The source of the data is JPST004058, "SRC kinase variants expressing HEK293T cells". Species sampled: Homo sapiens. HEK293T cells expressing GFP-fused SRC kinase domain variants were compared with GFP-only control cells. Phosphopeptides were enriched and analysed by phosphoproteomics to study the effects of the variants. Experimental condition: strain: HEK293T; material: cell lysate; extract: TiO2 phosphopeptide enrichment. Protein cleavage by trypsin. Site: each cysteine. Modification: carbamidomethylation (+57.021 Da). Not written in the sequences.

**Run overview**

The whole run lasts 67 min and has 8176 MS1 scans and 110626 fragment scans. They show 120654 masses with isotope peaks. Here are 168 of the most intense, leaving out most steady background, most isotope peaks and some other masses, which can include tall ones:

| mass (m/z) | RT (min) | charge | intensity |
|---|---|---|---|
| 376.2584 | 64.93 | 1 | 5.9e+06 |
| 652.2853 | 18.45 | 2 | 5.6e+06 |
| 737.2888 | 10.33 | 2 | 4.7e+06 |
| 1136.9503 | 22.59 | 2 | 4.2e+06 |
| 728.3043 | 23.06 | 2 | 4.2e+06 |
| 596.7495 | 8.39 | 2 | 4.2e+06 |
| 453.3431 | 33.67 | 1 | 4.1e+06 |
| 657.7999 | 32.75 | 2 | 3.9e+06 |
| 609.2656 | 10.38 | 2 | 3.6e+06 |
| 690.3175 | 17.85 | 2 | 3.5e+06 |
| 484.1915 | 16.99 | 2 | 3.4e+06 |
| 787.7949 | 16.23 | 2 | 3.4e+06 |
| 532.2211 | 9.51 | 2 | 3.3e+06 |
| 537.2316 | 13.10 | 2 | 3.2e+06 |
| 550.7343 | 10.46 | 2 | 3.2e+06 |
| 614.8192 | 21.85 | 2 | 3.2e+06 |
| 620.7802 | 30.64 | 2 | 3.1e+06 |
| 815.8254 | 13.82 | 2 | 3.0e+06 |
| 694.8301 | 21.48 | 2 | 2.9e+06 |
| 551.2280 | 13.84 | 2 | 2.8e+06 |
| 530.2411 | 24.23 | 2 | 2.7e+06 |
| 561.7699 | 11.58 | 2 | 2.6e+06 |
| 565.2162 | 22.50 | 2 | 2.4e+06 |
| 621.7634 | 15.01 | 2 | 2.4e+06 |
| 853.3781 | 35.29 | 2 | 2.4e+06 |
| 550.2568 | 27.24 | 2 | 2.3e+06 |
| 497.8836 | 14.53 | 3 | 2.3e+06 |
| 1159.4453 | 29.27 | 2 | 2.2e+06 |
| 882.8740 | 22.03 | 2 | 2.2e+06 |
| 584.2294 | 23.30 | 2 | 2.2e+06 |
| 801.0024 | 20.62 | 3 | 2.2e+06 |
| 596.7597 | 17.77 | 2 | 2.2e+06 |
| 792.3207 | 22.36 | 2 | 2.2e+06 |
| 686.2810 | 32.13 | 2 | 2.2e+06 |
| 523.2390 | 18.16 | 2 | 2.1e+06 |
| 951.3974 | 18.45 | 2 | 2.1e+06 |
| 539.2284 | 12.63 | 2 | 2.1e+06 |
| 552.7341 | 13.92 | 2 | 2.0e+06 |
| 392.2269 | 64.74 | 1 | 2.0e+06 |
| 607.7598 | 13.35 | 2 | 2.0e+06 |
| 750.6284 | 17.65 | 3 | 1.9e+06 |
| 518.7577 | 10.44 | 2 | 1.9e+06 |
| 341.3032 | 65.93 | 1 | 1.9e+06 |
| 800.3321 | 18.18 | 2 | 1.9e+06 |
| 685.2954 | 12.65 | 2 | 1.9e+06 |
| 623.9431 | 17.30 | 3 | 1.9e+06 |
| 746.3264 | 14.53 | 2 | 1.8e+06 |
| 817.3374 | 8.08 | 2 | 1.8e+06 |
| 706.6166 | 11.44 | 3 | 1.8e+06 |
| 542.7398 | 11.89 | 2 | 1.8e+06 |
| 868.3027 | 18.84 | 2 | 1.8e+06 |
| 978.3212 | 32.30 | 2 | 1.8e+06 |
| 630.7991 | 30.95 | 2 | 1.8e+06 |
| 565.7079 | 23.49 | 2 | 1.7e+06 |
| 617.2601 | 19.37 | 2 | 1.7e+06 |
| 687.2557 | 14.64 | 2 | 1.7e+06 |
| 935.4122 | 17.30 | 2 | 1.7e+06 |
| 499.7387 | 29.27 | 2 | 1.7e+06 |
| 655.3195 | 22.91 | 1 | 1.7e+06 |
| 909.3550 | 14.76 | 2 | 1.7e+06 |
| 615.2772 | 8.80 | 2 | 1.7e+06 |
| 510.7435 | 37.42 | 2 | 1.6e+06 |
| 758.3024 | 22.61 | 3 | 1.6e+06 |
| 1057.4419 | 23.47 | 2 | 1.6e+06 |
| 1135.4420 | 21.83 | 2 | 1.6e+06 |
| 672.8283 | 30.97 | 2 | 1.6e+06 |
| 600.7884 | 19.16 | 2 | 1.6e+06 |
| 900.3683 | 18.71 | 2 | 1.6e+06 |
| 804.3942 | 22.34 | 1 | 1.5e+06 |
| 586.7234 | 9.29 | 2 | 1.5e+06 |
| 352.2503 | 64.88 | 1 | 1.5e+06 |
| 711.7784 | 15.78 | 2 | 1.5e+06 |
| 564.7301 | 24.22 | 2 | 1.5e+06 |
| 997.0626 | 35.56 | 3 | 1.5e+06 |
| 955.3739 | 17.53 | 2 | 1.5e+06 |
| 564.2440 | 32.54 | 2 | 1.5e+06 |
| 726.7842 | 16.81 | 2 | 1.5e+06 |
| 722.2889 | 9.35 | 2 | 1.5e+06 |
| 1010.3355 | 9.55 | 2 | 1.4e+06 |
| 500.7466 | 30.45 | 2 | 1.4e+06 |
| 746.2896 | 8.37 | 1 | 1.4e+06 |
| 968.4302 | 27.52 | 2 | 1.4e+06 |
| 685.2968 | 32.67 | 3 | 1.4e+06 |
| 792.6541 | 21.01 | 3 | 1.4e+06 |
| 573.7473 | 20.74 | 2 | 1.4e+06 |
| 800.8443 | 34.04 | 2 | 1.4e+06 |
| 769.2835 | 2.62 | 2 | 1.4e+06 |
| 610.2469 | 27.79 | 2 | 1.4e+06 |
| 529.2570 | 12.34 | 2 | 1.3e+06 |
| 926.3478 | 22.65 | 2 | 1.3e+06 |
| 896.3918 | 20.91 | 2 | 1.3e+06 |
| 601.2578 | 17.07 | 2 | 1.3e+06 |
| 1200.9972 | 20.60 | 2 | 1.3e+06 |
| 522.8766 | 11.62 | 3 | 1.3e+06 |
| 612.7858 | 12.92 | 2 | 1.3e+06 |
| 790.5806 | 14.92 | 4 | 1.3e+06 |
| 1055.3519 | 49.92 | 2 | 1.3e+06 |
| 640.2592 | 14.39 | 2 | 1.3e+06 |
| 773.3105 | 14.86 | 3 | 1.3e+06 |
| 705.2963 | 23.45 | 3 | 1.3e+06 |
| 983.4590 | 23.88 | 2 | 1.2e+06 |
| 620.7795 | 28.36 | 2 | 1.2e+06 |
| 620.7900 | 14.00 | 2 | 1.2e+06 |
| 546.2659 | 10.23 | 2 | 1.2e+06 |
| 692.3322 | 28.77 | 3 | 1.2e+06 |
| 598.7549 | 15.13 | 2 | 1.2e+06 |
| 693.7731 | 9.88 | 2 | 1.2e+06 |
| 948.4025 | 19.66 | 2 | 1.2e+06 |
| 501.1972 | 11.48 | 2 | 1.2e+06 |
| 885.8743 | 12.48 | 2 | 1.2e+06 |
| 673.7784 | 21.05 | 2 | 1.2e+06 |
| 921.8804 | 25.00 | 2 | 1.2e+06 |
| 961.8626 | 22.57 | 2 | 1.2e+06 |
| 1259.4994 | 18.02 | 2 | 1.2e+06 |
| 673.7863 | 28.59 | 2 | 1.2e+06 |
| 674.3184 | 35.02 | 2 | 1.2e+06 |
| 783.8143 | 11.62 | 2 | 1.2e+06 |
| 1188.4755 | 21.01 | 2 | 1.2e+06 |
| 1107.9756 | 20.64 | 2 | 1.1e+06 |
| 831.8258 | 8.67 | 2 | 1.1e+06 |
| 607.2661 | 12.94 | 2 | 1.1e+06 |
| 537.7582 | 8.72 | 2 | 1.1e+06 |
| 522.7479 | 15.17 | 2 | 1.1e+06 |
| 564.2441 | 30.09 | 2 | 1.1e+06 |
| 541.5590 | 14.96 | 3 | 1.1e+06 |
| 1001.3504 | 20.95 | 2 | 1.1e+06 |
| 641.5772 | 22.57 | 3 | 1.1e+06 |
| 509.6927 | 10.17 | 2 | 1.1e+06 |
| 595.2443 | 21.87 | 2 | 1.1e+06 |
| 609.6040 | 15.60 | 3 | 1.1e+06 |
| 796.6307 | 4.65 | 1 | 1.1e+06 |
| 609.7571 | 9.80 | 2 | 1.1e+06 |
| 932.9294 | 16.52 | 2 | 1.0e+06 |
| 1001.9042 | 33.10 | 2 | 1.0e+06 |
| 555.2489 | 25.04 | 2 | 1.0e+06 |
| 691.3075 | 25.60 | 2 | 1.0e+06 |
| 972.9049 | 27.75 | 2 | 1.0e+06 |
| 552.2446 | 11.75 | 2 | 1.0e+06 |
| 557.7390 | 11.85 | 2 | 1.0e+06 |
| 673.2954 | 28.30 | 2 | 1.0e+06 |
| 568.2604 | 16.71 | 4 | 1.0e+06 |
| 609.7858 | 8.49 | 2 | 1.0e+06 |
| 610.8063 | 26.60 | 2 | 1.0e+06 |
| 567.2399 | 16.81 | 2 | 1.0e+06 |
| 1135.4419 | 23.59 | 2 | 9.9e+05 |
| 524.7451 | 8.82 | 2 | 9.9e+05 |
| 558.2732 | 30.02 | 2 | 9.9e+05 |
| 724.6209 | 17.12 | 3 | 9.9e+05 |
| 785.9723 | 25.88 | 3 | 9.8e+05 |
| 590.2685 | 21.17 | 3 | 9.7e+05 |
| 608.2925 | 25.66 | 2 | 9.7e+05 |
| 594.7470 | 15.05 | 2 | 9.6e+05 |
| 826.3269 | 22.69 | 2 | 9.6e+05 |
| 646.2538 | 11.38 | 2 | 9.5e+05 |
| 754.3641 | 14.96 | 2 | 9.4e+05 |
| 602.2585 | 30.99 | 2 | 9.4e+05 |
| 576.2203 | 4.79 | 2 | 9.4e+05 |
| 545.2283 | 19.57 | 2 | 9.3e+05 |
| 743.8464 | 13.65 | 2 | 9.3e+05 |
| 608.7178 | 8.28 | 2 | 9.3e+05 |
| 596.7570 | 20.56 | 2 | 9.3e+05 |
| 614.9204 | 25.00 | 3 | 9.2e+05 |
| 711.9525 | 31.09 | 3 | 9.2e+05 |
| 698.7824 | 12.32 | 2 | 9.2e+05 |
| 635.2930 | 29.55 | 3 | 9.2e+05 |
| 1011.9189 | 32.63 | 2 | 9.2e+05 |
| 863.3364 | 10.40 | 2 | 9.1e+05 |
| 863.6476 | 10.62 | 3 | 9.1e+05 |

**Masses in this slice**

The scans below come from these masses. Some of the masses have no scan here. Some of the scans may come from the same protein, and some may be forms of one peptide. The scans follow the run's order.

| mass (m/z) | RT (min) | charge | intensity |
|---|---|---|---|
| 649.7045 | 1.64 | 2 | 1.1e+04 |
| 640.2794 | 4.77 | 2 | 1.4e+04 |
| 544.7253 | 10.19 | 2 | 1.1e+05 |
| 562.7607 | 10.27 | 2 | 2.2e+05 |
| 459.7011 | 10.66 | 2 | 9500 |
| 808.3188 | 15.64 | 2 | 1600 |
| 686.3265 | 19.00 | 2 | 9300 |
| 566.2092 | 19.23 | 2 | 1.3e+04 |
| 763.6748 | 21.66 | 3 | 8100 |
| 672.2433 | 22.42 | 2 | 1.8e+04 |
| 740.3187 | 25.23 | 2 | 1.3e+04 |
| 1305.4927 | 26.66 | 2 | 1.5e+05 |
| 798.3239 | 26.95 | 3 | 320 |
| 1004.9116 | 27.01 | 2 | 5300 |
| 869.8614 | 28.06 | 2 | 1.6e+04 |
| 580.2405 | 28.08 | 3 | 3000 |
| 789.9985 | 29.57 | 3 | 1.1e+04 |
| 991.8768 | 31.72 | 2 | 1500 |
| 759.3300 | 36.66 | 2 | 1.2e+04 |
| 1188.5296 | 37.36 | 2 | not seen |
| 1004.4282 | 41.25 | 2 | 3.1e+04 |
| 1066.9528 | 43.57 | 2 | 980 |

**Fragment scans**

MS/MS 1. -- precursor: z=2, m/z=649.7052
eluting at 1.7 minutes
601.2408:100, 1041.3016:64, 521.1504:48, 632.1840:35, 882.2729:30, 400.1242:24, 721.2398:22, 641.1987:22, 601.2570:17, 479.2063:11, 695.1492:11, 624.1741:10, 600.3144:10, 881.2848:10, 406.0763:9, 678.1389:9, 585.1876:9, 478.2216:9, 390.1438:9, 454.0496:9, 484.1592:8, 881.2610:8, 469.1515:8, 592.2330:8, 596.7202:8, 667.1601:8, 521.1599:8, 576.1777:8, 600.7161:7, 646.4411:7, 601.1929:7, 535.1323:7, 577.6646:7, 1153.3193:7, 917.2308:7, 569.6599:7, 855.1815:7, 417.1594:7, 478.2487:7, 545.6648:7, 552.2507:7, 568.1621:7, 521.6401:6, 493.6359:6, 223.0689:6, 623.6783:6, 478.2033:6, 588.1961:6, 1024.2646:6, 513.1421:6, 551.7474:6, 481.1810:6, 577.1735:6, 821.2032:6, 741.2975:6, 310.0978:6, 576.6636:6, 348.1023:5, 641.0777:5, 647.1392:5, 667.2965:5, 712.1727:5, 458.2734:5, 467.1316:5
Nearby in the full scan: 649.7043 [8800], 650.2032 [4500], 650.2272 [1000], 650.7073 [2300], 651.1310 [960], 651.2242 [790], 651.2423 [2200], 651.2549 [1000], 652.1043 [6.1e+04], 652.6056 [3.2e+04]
Proposed peptide: EQCCY[Phospho]NCGK
Reliability: confident
Alternatives: nothing close
From: CCHC-type zinc finger nucleic acid binding protein (CNBP, P62633)
Matched peaks:
- a3, 390.1438
- b3-H2O, 400.1242
- y4, 478.2033
- y7^2, 521.1504
- y8-NH3^2, 576.6636
- y8^2, 585.1876
- precursor-H3PO4^2, 600.7161
- precursor-NH3^2, 641.1987
- CCY[Phospho]N internal, 678.1389
- y5, 721.2398
- b5, 821.2032
- y6, 881.2610
- b6-H2O, 917.2308
- y7-NH3, 1024.2646
- y7, 1041.3016

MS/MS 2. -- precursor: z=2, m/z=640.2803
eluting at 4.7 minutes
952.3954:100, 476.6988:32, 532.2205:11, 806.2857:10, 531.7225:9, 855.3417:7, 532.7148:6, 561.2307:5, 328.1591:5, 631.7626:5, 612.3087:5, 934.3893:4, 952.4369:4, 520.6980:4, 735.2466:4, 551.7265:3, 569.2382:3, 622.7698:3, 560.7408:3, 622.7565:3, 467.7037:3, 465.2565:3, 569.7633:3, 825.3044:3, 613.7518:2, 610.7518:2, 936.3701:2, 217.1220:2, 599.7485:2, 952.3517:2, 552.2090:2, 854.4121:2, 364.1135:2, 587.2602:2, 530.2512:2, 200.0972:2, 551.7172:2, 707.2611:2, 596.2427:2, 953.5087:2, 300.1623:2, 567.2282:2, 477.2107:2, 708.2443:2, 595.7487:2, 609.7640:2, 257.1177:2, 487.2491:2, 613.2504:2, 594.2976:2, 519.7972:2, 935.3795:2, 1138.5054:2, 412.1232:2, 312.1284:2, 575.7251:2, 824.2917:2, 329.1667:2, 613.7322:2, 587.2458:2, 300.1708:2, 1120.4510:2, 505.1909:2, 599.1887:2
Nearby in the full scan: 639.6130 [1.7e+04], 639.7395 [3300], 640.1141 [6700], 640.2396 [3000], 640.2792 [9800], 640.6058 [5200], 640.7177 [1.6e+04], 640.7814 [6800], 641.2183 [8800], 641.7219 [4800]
Proposed peptide: AAGQPY[Phospho]EQHAK
Reliability: confident
Alternatives: nothing close
From: Cyclin-G-associated kinase (GAK, O14976)
Matched peaks:
- b4, 328.1591
- y4-H2O, 465.2565
- y7-H2O^2, 467.7037
- y7^2, 476.6988
- y8-H2O^2, 531.7225
- y8-NH3^2, 532.2205
- b10^2, 567.2282
- y9^2, 569.2382
- y5-H2O, 594.2976
- y10-H2O^2, 595.7487
- y10-NH3^2, 596.2427
- y5, 612.3087
- precursor-NH3^2, 631.7626
- PY[Phospho]EQH internal, 735.2466
- PY[Phospho]EQHA internal, 806.2857
- y6, 855.3417
- y7-H2O, 934.3893
- y7-NH3, 935.3795
- y7, 952.3954
- y9-NH3, 1120.4510

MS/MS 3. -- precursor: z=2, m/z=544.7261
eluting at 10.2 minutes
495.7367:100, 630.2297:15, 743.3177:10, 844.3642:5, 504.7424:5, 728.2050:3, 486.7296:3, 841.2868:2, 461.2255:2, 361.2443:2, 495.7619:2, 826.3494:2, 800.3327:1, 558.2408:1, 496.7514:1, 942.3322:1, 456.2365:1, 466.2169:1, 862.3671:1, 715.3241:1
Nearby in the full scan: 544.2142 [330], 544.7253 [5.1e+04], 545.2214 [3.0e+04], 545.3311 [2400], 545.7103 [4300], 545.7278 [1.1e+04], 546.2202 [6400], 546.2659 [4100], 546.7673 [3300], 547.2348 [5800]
Proposed peptide: S[Phospho]RECDITK
Reliability: confident
Alternatives: nothing close
From: Peptidyl-prolyl cis-trans isomerase G (PPIG, Q13427)
Matched peaks:
- y3, 361.2443
- y7^2, 461.2255
- precursor-H3PO4^2, 495.7367
- b5-H3PO4, 630.2297
- b5, 728.2050
- b6-H3PO4, 743.3177
- b6, 841.2868
- b7-H3PO4, 844.3642
- b7, 942.3322

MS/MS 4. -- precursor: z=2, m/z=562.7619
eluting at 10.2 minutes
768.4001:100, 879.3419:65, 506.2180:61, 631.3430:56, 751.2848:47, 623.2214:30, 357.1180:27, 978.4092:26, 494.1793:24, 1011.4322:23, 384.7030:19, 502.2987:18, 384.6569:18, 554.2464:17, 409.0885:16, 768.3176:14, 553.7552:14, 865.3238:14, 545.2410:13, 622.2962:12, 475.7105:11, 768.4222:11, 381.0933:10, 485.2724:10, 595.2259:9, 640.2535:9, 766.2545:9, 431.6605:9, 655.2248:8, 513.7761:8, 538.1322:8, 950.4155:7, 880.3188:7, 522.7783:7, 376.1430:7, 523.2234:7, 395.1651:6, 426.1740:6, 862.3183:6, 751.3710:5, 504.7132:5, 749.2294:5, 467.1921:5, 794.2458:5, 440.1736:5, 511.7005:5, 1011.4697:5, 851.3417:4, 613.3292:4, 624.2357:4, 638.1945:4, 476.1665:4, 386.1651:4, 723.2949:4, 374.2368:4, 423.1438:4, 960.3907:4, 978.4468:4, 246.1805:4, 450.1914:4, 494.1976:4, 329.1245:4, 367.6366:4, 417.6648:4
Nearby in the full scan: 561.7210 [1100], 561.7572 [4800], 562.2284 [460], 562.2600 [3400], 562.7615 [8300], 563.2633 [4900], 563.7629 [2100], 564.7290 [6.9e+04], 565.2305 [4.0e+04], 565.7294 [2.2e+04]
Proposed peptide: IY[Phospho]HEQQVK
Reliability: confident
Alternatives: nothing close
From: Telomere-associated protein RIF1 (RIF1, Q5UIP0)
Matched peaks:
- y2, 246.1805
- a2, 329.1245
- b2, 357.1180
- b5-NH3^2, 367.6366
- y3, 374.2368
- b5^2, 376.1430
- Y[Phospho]H internal, 381.0933
- y6^2, 384.7030
- EQQ internal, 386.1651
- HEQ internal, 395.1651
- b6-NH3^2, 431.6605
- b6^2, 440.1736
- b3-H2O, 476.1665
- y4-NH3, 485.2724
- b3, 494.1793
- y4, 502.2987
- y7^2, 506.2180
- precursor-H3PO4^2, 513.7761
- HEQQ internal, 523.2234
- precursor-H2O^2, 553.7552
- precursor-NH3^2, 554.2464
- a4, 595.2259
- y5-H2O, 613.3292
- b4, 623.2214
- y5, 631.3430
- Y[Phospho]HEQ internal, 638.1945
- b5, 751.2848
- y6-NH3, 751.3710
- y6, 768.4001
- a6, 851.3417
- b6-NH3, 862.3183
- b6, 879.3419
- a7, 950.4155
- b7-H2O, 960.3907
- b7, 978.4092
- y7, 1011.4322

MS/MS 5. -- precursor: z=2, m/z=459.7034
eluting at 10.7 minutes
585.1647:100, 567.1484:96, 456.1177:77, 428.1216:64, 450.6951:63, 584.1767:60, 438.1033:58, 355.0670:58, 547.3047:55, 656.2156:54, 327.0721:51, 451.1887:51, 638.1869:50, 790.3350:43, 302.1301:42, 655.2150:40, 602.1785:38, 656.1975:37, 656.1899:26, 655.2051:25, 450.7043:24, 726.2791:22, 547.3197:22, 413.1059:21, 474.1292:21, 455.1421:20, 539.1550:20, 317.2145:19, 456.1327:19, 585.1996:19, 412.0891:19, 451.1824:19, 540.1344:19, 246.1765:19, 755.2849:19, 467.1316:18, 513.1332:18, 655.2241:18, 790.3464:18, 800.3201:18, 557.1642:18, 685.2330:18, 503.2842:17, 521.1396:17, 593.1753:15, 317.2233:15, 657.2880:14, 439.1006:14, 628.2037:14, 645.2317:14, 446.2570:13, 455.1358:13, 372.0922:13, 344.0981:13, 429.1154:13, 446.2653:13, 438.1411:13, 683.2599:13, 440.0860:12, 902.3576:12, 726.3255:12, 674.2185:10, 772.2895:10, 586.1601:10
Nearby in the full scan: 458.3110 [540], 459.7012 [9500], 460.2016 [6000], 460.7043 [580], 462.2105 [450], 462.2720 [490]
Proposed peptide: QY[Phospho]TEAVK
Reliability: confident
Alternatives: nothing close
From: Mitochondrial import receptor subunit TOM34 (TOMM34, Q15785)
Matched peaks:
- y2, 246.1765
- TEA internal, 302.1301
- y3, 317.2145
- a2, 344.0981
- b2-NH3, 355.0670
- b2, 372.0922
- y4, 446.2570
- precursor-H2O^2, 450.6951
- precursor-NH3^2, 451.1887
- b3-H2O, 455.1358
- b3-NH3, 456.1177
- y5, 547.3047
- b4-H2O, 584.1767
- b4-NH3, 585.1647
- b4, 602.1785
- b5-H2O, 655.2150
- b5-NH3, 656.1975
- b6, 772.2895
- y6, 790.3350

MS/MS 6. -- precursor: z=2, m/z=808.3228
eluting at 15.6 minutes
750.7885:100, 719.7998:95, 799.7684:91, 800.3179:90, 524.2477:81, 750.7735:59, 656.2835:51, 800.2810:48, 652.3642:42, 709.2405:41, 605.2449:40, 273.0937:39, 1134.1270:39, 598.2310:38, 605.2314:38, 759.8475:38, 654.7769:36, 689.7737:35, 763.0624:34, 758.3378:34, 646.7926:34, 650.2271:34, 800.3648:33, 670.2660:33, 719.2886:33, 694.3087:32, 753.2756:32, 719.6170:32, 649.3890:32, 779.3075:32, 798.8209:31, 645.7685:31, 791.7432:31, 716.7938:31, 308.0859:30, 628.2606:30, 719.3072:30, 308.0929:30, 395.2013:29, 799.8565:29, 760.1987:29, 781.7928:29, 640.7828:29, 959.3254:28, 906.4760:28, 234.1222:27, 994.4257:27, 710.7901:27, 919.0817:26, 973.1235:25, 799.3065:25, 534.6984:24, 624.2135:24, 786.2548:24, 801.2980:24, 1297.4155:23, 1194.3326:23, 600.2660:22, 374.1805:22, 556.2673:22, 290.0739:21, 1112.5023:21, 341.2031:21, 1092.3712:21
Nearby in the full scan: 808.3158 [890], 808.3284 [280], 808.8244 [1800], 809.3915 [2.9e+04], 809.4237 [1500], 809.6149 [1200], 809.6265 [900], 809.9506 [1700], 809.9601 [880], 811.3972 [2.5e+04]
Proposed peptide: IHSGEKPY[Phospho]GCVEC
Reliability: probable
Alternatives: nothing close
From: Zinc finger protein 24 (ZNF24, P17028)
Matched peaks:
- y2, 308.0929
- b4, 395.2013
- b5, 524.2477
- b10^2, 605.2449
- y5, 624.2135
- b11-H2O^2, 645.7685
- b11^2, 654.7769
- b12-NH3^2, 710.7901
- b12^2, 719.2886
- precursor-H2O^2, 799.3065
- y8, 1092.3712

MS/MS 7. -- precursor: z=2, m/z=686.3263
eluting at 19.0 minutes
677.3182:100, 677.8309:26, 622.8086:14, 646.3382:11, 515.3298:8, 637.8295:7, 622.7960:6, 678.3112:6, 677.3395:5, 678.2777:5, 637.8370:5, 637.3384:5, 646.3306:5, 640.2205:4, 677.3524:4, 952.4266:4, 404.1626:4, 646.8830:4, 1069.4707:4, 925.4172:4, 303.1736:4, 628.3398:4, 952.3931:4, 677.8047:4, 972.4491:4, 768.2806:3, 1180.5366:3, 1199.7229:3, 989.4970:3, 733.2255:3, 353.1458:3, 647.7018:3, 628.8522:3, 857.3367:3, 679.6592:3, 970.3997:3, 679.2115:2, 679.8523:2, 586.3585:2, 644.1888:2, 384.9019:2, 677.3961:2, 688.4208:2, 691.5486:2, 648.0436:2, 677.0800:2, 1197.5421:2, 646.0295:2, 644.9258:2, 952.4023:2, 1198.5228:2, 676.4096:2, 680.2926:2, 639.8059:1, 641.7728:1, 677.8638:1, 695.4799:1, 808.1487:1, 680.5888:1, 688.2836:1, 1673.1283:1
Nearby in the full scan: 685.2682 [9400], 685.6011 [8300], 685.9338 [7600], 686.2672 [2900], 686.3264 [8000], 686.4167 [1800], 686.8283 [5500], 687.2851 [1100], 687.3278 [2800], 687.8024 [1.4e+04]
Proposed peptide: EREY[Phospho]QALVQR
Reliability: confident
Alternatives: nothing close
From: Mitogen-activated protein kinase kinase kinase 6 (MAP3K6, O95382)
Matched peaks:
- y2, 303.1736
- y4, 515.3298
- y5, 586.3585
- precursor-H3PO4^2, 637.3384
- precursor-H3PO4^2+i, 637.8370
- b4-H2O, 640.2205
- precursor-H2O^2, 677.3182
- precursor-NH3^2, 677.8047
- b5-H2O, 768.2806
- b7-H2O, 952.3931
- b7, 970.3997
- b8, 1069.4707
- b9, 1197.5421

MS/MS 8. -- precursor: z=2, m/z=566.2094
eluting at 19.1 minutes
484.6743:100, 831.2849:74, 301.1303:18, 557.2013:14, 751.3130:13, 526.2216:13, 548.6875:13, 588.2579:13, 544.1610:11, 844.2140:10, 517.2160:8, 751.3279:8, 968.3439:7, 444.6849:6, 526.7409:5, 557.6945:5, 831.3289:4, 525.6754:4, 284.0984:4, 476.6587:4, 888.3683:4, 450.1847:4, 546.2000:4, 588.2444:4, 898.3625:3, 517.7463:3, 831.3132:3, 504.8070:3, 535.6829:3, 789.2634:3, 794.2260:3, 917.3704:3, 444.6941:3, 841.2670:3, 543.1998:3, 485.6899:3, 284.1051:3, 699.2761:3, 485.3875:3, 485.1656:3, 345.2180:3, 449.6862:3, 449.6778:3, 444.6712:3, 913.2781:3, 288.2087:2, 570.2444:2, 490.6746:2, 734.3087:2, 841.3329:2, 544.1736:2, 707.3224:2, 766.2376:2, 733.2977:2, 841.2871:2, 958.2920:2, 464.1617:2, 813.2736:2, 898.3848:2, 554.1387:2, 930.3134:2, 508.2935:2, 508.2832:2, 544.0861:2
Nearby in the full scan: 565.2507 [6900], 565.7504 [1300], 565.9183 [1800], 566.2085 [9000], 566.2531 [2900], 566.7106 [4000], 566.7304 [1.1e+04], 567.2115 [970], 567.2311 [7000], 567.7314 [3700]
Proposed peptide: YHY[Phospho]Y[Phospho]GIR
Reliability: likely
Alternatives: YHY[Phospho]Y[Phospho]GLR - unlikely
The I/L forms fit the peaks equally well.
From: DNA-binding protein RFX2 (RFX2, P48378) (or a close relative)
Matched peaks for the first candidate:
- b2, 301.1303
- y6^2, 484.6743
- precursor-H3PO4^2, 517.2160
- Y[Phospho]Y[Phospho]G internal, 544.0861
- b3, 544.1610
- precursor-H2O^2, 557.2013
- precursor-NH3^2, 557.6945
- y4-H2O, 570.2444
- y4, 588.2579
- y5, 831.2849
- b5, 844.2140
- y6, 968.3439

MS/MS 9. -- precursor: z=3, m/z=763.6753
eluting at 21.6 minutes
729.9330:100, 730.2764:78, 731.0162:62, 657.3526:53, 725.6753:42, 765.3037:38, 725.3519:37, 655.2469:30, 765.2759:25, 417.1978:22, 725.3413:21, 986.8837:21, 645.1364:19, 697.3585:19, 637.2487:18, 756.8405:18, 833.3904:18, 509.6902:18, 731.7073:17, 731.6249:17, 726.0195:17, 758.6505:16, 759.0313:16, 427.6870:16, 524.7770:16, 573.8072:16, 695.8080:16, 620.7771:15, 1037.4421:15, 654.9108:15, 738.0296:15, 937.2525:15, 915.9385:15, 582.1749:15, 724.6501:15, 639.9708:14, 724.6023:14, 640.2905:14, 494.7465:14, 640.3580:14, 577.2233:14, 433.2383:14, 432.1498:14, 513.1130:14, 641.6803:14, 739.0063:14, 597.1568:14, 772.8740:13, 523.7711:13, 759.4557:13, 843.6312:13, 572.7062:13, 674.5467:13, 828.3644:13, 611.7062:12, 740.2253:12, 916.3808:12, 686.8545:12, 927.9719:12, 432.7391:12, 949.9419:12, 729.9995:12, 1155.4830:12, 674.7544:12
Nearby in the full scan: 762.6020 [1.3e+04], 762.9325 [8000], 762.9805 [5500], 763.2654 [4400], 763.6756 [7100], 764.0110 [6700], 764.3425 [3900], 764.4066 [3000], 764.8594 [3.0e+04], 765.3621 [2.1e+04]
Proposed peptide: AERTS[Phospho]PSS[Phospho]PAPLPHQEATPR
Reliability: unlikely
Alternatives: AERTSPS[Phospho]S[Phospho]PAPLPHQEATPR - unlikely; AERTS[Phospho]PS[Phospho]SPAPLPHQEATPR - unlikely
The fragments leave the site open.
From: Anion exchange protein 2 (SLC4A2, P04920), if the peptide is right
Matched peaks for the first candidate:
- y9^2, 524.7770
- b10^2, 572.7062
- y12^2, 657.3526
- precursor-H3PO4^3, 731.0162
- y16^2, 916.3808

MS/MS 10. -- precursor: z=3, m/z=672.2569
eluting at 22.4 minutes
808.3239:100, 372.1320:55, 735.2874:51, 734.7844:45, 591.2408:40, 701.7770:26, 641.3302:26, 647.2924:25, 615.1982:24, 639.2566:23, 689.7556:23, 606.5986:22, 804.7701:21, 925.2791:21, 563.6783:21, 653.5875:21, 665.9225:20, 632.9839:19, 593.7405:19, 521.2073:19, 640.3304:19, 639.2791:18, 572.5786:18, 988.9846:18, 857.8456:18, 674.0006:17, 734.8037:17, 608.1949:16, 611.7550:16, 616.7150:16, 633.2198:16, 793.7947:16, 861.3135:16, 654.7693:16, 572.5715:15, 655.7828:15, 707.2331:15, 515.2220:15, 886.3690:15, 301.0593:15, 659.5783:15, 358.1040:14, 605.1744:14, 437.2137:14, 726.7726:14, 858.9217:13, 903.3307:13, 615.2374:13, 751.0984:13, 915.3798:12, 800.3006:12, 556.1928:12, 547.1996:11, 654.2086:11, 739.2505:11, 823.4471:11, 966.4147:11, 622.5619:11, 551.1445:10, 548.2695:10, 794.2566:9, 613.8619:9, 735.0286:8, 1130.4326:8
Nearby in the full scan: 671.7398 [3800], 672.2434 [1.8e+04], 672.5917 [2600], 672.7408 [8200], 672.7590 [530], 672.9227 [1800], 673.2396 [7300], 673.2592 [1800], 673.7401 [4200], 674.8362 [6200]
Proposed peptide: Y[Phospho]GVFCSGHNEAVSHY[Phospho]K
Reliability: probable
Alternatives: nothing close
From: Rho guanine nucleotide exchange factor 18 (ARHGEF18, Q6ZSZ5)
Matched peaks:
- b2, 301.0593
- a3, 372.1320
- b4, 547.1996
- y11^2, 654.7693
- b5, 707.2331
- y12^2, 734.7844
- y12^2+i, 735.2874
- b6, 794.2566
- y13^2, 808.3239
- y14^2, 857.8456
- y15^2, 886.3690

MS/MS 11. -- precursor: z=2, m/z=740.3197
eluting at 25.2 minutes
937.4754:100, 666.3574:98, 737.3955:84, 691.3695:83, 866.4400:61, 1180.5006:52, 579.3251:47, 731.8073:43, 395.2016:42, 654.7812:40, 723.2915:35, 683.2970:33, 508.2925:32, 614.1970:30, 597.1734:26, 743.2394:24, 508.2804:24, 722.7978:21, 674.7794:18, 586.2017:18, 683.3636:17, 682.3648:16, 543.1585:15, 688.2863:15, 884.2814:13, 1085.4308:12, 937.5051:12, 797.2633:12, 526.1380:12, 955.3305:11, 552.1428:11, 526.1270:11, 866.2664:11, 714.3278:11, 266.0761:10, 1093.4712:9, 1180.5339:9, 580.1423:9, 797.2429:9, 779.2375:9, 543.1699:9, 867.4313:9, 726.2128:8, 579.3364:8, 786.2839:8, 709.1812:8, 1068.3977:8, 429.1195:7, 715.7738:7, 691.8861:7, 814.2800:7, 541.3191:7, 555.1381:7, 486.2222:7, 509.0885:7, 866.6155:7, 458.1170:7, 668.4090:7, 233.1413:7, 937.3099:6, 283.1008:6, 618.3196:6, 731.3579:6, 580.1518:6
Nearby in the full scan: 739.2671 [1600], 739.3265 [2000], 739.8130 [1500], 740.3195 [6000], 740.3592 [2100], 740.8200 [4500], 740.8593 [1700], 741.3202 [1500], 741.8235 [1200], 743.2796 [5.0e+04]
Proposed peptide: NGQY[Phospho]AEASALYGR
Reliability: confident
Alternatives: nothing close
From: Mitochondrial import receptor subunit TOM34 (TOMM34, Q15785)
Matched peaks:
- b3-NH3, 283.1008
- y3, 395.2016
- GQY[Phospho] internal, 429.1195
- y4, 508.2925
- b4-NH3, 526.1380
- b4, 543.1585
- y5, 579.3251
- a5, 586.2017
- b5-NH3, 597.1734
- b5, 614.1970
- y11^2, 654.7812
- y6, 666.3574
- y12-NH3^2, 674.7794
- y12^2, 683.2970
- b6-NH3, 726.2128
- precursor-NH3^2, 731.8073
- y7, 737.3955
- b6, 743.2394
- a7, 786.2839
- b7-NH3, 797.2429
- b7, 814.2800
- y8, 866.4400
- b8-NH3, 884.2814
- y9, 937.4754
- b9-NH3, 955.3305
- b10-NH3, 1068.3977
- b10, 1085.4308
- y10, 1180.5006

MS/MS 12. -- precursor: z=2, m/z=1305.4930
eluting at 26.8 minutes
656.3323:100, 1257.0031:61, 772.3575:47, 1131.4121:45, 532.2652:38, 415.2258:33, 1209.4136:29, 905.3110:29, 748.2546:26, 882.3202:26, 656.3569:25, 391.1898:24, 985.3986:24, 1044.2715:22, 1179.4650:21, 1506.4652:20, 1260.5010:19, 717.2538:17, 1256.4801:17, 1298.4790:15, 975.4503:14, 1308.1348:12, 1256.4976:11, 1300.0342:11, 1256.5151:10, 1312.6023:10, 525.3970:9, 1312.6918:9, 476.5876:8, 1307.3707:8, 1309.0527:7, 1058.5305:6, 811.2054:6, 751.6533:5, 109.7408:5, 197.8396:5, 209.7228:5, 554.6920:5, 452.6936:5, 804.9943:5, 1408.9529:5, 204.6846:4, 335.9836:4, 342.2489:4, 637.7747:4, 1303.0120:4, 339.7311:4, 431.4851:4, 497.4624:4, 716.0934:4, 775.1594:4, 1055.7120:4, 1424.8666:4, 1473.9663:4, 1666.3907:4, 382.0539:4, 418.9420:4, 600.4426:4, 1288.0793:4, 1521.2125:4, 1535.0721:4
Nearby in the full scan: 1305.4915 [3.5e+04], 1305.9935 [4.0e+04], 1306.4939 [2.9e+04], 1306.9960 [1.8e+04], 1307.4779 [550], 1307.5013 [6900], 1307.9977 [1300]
Proposed peptide: NYAGEEEEEGSGSS[Phospho]EGFDPPATDR
Reliability: unlikely
Alternatives: NYAGEEEEEGSGS[Phospho]SEGFDPPATDR - unlikely
The fragments leave the site open.
From: Y-box-binding protein 3 (YBX3, P16989), if the peptide is right
Matched peaks for the first candidate:
- y3, 391.1898
- y6, 656.3323
- b8-NH3, 905.3110
- y9, 975.4503
- y21^2, 1131.4121
- precursor-H3PO4^2, 1256.4976
- b14, 1506.4652

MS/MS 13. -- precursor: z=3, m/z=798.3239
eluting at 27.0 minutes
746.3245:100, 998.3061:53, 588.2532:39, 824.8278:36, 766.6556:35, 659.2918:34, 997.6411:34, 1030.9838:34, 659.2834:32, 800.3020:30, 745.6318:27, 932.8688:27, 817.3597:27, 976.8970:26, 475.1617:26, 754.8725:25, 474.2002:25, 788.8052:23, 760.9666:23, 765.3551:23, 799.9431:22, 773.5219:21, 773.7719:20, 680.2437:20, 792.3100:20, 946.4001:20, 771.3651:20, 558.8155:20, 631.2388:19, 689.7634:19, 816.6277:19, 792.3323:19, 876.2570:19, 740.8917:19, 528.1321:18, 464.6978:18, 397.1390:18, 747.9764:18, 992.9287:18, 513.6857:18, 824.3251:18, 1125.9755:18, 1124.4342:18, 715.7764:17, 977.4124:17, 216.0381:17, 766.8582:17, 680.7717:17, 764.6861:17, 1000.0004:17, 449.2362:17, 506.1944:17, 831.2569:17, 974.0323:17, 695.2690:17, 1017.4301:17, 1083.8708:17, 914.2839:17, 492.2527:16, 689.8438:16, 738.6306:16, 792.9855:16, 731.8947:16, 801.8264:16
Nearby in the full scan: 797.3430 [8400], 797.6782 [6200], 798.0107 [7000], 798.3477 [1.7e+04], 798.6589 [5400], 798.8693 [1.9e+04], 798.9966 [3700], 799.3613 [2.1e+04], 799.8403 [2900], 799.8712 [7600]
Proposed peptide: AAGNESFRN[Deamidated]GQY[Phospho]AEASALY[Phospho]GR
Reliability: likely
Alternatives: AAGN[Deamidated]ESFRNGQY[Phospho]AEASALY[Phospho]GR - unlikely
From: Mitochondrial import receptor subunit TOM34 (TOMM34, Q15785), if the peptide is right
Matched peaks for the first candidate:
- y8-H2O^2, 464.6978
- y4, 588.2532
- b7-H2O, 659.2834
- y5, 659.2918
- b13-NH3^2, 715.7764
- y6, 746.3245
- b14^2, 788.8052
- y7, 817.3597
- b15^2, 824.3251
- y8, 946.4001
- y9, 1017.4301

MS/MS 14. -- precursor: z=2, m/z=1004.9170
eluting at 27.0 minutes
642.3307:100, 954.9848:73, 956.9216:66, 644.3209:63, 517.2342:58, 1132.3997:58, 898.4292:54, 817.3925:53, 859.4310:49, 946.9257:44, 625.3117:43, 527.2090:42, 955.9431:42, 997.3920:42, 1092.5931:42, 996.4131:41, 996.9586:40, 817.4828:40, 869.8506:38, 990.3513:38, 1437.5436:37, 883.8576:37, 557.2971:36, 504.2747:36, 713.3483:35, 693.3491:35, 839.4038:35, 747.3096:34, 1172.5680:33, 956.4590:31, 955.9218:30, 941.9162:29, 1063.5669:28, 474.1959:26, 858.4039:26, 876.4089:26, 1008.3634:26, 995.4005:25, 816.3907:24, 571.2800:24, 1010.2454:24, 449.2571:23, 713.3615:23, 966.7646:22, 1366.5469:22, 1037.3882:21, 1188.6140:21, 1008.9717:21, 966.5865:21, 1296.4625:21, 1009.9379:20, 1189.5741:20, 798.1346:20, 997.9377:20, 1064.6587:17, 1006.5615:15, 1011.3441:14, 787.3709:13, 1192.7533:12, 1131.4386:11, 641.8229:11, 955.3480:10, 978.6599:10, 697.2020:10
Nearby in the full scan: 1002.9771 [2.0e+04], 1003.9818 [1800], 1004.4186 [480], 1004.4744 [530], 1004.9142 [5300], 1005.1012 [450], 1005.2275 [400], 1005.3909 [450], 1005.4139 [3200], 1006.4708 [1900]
Proposed peptide: AGAAAASAAAYAAY[Phospho]GY[Phospho]NVSK via the M+1 peak
Reliability: unlikely
Alternatives: nothing close
From: Chromatin-remodeling ATPase INO80 (INO80, Q9ULG1), if the peptide is right
Matched peaks:
- b8, 571.2800
- b9, 642.3307
- b10, 713.3615
- y6, 747.3096
- b11-H2O, 858.4039
- b11, 876.4089
- y7, 990.3513
- precursor-H2O^2, 995.4005
- y9, 1132.3997
- y12, 1437.5436

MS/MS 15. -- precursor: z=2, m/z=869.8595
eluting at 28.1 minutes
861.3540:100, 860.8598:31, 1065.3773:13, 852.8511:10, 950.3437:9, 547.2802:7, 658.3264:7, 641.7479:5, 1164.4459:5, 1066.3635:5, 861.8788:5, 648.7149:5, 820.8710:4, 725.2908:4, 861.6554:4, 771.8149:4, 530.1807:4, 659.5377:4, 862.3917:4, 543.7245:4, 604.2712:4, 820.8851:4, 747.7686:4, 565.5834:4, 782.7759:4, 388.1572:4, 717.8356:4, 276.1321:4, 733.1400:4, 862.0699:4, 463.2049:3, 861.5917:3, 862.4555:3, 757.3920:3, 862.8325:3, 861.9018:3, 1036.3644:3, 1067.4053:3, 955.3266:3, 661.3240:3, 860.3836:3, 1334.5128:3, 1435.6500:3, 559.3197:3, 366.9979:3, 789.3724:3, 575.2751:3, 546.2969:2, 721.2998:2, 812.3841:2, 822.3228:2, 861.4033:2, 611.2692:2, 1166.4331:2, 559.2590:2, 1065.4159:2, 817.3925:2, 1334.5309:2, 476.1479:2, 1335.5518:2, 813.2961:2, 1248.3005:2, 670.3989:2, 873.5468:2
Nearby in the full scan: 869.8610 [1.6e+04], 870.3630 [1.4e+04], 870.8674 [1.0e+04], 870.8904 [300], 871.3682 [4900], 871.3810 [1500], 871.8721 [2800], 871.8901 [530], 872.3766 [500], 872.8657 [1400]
Proposed peptide: QFEGLVDDCEY[Phospho]KR
Reliability: probable
Alternatives: nothing close
From: Disks large-associated protein 5 (DLGAP5, Q15398)
Matched peaks:
- b2, 276.1321
- b3-NH3, 388.1572
- a5, 547.2802
- b5, 575.2751
- b7, 789.3724
- precursor-H3PO4^2, 820.8710
- precursor-H2O^2, 860.8598
- precursor-NH3^2, 861.3540
- y6, 950.3437
- y7, 1065.3773
- y8, 1164.4459
- y10, 1334.5309

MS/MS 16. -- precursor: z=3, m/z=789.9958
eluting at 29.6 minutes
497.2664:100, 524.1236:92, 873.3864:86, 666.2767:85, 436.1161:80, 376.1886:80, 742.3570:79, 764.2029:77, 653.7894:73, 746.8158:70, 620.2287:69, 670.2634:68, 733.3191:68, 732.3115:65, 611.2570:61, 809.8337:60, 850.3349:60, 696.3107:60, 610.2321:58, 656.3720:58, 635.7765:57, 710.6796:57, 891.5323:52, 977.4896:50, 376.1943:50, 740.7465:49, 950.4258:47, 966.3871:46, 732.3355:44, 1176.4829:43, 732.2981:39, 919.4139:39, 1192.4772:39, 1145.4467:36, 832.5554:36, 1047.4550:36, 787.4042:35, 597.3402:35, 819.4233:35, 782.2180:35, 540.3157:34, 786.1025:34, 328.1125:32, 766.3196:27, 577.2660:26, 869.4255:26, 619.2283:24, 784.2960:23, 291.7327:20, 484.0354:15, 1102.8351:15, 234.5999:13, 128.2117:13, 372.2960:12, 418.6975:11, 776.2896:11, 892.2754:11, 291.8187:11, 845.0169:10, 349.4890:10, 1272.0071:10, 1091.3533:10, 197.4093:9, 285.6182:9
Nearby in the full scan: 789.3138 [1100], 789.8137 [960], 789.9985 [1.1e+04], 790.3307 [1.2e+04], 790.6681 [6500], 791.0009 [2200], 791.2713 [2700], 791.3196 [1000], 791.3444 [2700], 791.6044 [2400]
Proposed peptide: VLQAQGSS[Phospho]DPEEESVLY[Phospho]SNR
Reliability: likely
Alternatives: VLQAQGS[Phospho]SDPEEESVLY[Phospho]SNR - unlikely
The fragments leave the site open.
From: Mitochondrial import receptor subunit TOM34 (TOMM34, Q15785)
Matched peaks for the first candidate:
- y3, 376.1943
- b5, 540.3157
- b6, 597.3402
- y4, 619.2283
- y5, 732.3115
- b9, 966.3871
- y8, 1047.4550
- y9, 1176.4829
- b11, 1192.4772

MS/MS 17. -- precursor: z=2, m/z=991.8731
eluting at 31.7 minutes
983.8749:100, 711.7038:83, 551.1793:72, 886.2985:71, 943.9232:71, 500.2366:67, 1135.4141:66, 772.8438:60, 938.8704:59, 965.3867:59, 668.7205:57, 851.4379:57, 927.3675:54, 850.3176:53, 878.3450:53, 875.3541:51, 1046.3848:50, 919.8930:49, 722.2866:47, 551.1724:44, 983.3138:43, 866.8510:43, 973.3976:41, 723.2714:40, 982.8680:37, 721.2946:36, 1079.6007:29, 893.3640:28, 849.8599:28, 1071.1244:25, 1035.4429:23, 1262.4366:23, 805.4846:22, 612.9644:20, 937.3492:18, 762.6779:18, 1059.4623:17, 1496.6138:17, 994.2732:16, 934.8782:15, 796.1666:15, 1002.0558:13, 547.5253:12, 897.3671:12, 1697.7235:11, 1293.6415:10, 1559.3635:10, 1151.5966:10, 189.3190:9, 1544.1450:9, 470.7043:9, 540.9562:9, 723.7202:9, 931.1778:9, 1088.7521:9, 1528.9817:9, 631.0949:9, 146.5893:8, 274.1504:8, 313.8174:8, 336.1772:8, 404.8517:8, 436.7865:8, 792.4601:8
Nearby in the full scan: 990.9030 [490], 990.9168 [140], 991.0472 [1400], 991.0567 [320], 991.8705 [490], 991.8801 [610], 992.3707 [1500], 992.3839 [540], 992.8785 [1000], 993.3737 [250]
Proposed peptide: MGMACGLESGSCS[Phospho]AEDLK
Reliability: possible
Alternatives: MGMACGLESGS[Phospho]CSAEDLK - unlikely
The fragments leave the site open.
From: Transcription factor Dp-1 (TFDP1, Q14186), if the peptide is right
Matched peaks for the first candidate:
- b5, 551.1793
- b7, 721.2946
- b8, 850.3176
- b9, 937.3492
- precursor-H2O^2, 982.8680
- y10-H3PO4, 1035.4429
- y9, 1046.3848
- y11, 1262.4366

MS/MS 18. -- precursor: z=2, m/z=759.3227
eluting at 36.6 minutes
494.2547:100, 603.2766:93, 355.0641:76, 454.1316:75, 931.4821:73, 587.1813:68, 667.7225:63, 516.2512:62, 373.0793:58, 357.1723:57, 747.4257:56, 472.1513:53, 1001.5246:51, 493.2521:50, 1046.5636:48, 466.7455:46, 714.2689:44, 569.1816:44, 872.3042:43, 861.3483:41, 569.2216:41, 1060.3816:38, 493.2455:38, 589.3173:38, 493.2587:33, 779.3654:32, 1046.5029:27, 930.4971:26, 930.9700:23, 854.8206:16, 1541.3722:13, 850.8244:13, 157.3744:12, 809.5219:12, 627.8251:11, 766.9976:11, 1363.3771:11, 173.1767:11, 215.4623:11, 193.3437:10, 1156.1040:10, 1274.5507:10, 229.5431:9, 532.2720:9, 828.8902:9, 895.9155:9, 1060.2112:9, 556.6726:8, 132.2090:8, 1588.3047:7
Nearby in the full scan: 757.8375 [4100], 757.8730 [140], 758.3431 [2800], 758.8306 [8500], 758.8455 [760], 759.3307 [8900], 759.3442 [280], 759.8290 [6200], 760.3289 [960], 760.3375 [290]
Proposed peptide: EY[Phospho]VDPNNIFGNR
Reliability: probable
Alternatives: nothing close
From: Alkyldihydroxyacetonephosphate synthase, peroxisomal (AGPS, O00116)
Matched peaks:
- b2-H2O, 355.0641
- b2, 373.0793
- b3-H2O, 454.1316
- b3, 472.1513
- y4, 493.2521
- b4, 587.1813
- y5-NH3, 589.3173
- y8, 931.4821
- y9, 1046.5029

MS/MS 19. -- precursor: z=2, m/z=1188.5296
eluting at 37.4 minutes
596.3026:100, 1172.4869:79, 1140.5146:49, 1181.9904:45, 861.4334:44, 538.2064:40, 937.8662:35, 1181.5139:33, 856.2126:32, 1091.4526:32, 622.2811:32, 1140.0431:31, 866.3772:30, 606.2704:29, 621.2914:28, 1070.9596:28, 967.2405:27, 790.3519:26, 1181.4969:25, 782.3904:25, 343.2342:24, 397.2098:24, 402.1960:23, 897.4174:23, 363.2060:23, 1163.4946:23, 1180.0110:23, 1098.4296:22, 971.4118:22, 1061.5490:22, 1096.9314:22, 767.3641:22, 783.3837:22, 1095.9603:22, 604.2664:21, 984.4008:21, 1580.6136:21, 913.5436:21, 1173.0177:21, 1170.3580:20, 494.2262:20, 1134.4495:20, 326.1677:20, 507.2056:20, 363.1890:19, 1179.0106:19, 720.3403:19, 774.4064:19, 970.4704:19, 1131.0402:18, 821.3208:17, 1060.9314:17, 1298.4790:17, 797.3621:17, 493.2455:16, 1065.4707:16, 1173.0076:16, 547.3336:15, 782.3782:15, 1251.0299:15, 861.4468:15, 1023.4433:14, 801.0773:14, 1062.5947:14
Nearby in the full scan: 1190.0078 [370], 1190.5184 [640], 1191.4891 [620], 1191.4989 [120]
Proposed peptide: EVATEEFNS[Phospho]DISLSDNTTPVK
Reliability: possible
Alternatives: nothing close
From: Telomere-associated protein RIF1 (RIF1, Q5UIP0), if the peptide is right
Matched peaks:
- y3, 343.2342
- y7, 774.4064
- y8, 861.4334
- y10, 1061.5490
- y19-H2O^2, 1065.4707
- precursor-NH3^2, 1180.0110
- b11-NH3, 1298.4790

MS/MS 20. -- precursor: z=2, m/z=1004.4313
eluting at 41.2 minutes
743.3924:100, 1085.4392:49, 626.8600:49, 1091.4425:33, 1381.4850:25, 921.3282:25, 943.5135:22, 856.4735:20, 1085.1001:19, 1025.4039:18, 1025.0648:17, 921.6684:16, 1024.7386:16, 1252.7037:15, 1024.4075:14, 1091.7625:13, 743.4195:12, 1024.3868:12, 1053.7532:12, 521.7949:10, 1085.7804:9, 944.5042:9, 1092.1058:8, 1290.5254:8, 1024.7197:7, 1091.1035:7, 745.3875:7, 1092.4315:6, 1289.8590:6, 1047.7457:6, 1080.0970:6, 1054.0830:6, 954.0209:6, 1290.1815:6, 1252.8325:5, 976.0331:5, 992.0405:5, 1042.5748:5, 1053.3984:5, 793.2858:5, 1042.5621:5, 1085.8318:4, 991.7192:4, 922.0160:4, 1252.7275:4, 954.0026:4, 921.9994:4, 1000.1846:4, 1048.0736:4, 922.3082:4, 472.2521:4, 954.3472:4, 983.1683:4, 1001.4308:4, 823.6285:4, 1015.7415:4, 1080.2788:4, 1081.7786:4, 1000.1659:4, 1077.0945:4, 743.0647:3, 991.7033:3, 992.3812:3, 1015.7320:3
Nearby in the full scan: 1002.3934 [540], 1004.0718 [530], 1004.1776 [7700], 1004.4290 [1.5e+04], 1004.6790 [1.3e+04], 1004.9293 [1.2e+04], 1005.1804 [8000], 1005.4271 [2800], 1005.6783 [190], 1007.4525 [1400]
Proposed peptide: unassigned

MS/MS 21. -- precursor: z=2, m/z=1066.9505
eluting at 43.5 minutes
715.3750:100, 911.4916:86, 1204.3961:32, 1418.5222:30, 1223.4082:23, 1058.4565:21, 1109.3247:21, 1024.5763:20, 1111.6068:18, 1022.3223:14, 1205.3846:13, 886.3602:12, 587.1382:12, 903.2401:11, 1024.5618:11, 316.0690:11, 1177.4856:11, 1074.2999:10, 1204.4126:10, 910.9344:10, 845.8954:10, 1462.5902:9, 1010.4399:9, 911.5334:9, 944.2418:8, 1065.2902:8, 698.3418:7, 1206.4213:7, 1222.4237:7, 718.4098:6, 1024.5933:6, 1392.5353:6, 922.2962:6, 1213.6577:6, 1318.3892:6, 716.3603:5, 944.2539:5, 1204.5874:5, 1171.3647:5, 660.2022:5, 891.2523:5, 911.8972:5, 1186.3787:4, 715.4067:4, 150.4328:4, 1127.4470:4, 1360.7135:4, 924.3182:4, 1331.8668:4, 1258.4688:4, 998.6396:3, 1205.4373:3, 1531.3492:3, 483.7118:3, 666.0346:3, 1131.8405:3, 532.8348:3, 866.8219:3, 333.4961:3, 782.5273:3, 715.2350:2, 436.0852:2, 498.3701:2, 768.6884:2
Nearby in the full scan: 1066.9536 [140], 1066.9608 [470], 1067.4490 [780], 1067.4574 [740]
Proposed peptide: Y[Phospho]AEY[Phospho]SFTSLPVPESNLR
Reliability: likely
Alternatives: Y[Phospho]AEYS[Phospho]FTSLPVPESNLR - unlikely; YAEY[Phospho]S[Phospho]FTSLPVPESNLR - unlikely
The fragments leave the site open.
From: Telomere-associated protein RIF1 (RIF1, Q5UIP0)
Matched peaks for the first candidate:
- y6-NH3, 698.3418
- y6, 715.3750
- b6-H2O, 903.2401
- y8, 911.4916
- y9, 1024.5763
- b8, 1109.3247
- y10, 1111.6068
- b9-H2O, 1204.3961
- b11, 1418.5222

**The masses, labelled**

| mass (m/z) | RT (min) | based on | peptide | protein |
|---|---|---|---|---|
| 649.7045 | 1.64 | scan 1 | EQCCY[Phospho]NCGK | CNBP |
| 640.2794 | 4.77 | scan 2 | AAGQPY[Phospho]EQHAK | GAK |
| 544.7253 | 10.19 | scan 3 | S[Phospho]RECDITK | PPIG |
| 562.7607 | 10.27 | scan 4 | IY[Phospho]HEQQVK | RIF1 |
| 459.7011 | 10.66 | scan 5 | QY[Phospho]TEAVK | TOMM34 |
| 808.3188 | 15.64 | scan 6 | IHSGEKPY[Phospho]GCVEC | ZNF24 |
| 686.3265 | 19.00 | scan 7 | EREY[Phospho]QALVQR | MAP3K6 |
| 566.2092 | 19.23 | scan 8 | YHY[Phospho]Y[Phospho]GIR (I or L uncertain) | RFX2 (or a close relative) |
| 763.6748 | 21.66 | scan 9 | AERTS[Phospho]PSS[Phospho]PAPLPHQEATPR (only a guess) | SLC4A2, if the peptide is right |
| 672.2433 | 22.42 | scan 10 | Y[Phospho]GVFCSGHNEAVSHY[Phospho]K | ARHGEF18 |
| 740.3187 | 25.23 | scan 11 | NGQY[Phospho]AEASALYGR | TOMM34 |
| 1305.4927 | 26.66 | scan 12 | NYAGEEEEEGSGSS[Phospho]EGFDPPATDR (only a guess) | YBX3, if the peptide is right |
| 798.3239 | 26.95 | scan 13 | AAGNESFRN[Deamidated]GQY[Phospho]AEASALY[Phospho]GR (uncertain) | TOMM34, if the peptide is right |
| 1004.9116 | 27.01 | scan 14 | AGAAAASAAAYAAY[Phospho]GY[Phospho]NVSK via the M+1 peak (only a guess) | INO80, if the peptide is right |
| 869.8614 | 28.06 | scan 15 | QFEGLVDDCEY[Phospho]KR | DLGAP5 |
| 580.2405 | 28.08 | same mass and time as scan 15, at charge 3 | QFEGLVDDCEY[Phospho]KR | DLGAP5 |
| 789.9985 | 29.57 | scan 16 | VLQAQGSS[Phospho]DPEEESVLY[Phospho]SNR (site uncertain) | TOMM34 |
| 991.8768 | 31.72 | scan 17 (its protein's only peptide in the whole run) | MGMACGLESGSCS[Phospho]AEDLK (only a guess) | TFDP1, if the peptide is right (rests on one peptide) |
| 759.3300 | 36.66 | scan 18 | EY[Phospho]VDPNNIFGNR | AGPS |
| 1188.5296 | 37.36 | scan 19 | EVATEEFNS[Phospho]DISLSDNTTPVK (uncertain) | RIF1, if the peptide is right |
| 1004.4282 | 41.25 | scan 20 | unassigned | - |
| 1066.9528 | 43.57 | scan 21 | Y[Phospho]AEY[Phospho]SFTSLPVPESNLR (site uncertain) | RIF1 |

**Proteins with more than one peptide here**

- Scans 4 and 21: 2 peptides of Telomere-associated protein RIF1 (RIF1, Q5UIP0). These scans cover residues 1659-1675 and 2360-2367 of its 2472 residues. Scan 19 may belong here too.
- Scans 5, 11 and 16: 3 peptides of Mitochondrial import receptor subunit TOM34 (TOMM34, Q15785). These scans cover residues 22-34, 38-57 and 242-248 of its 309 residues. Scan 13 may belong here too.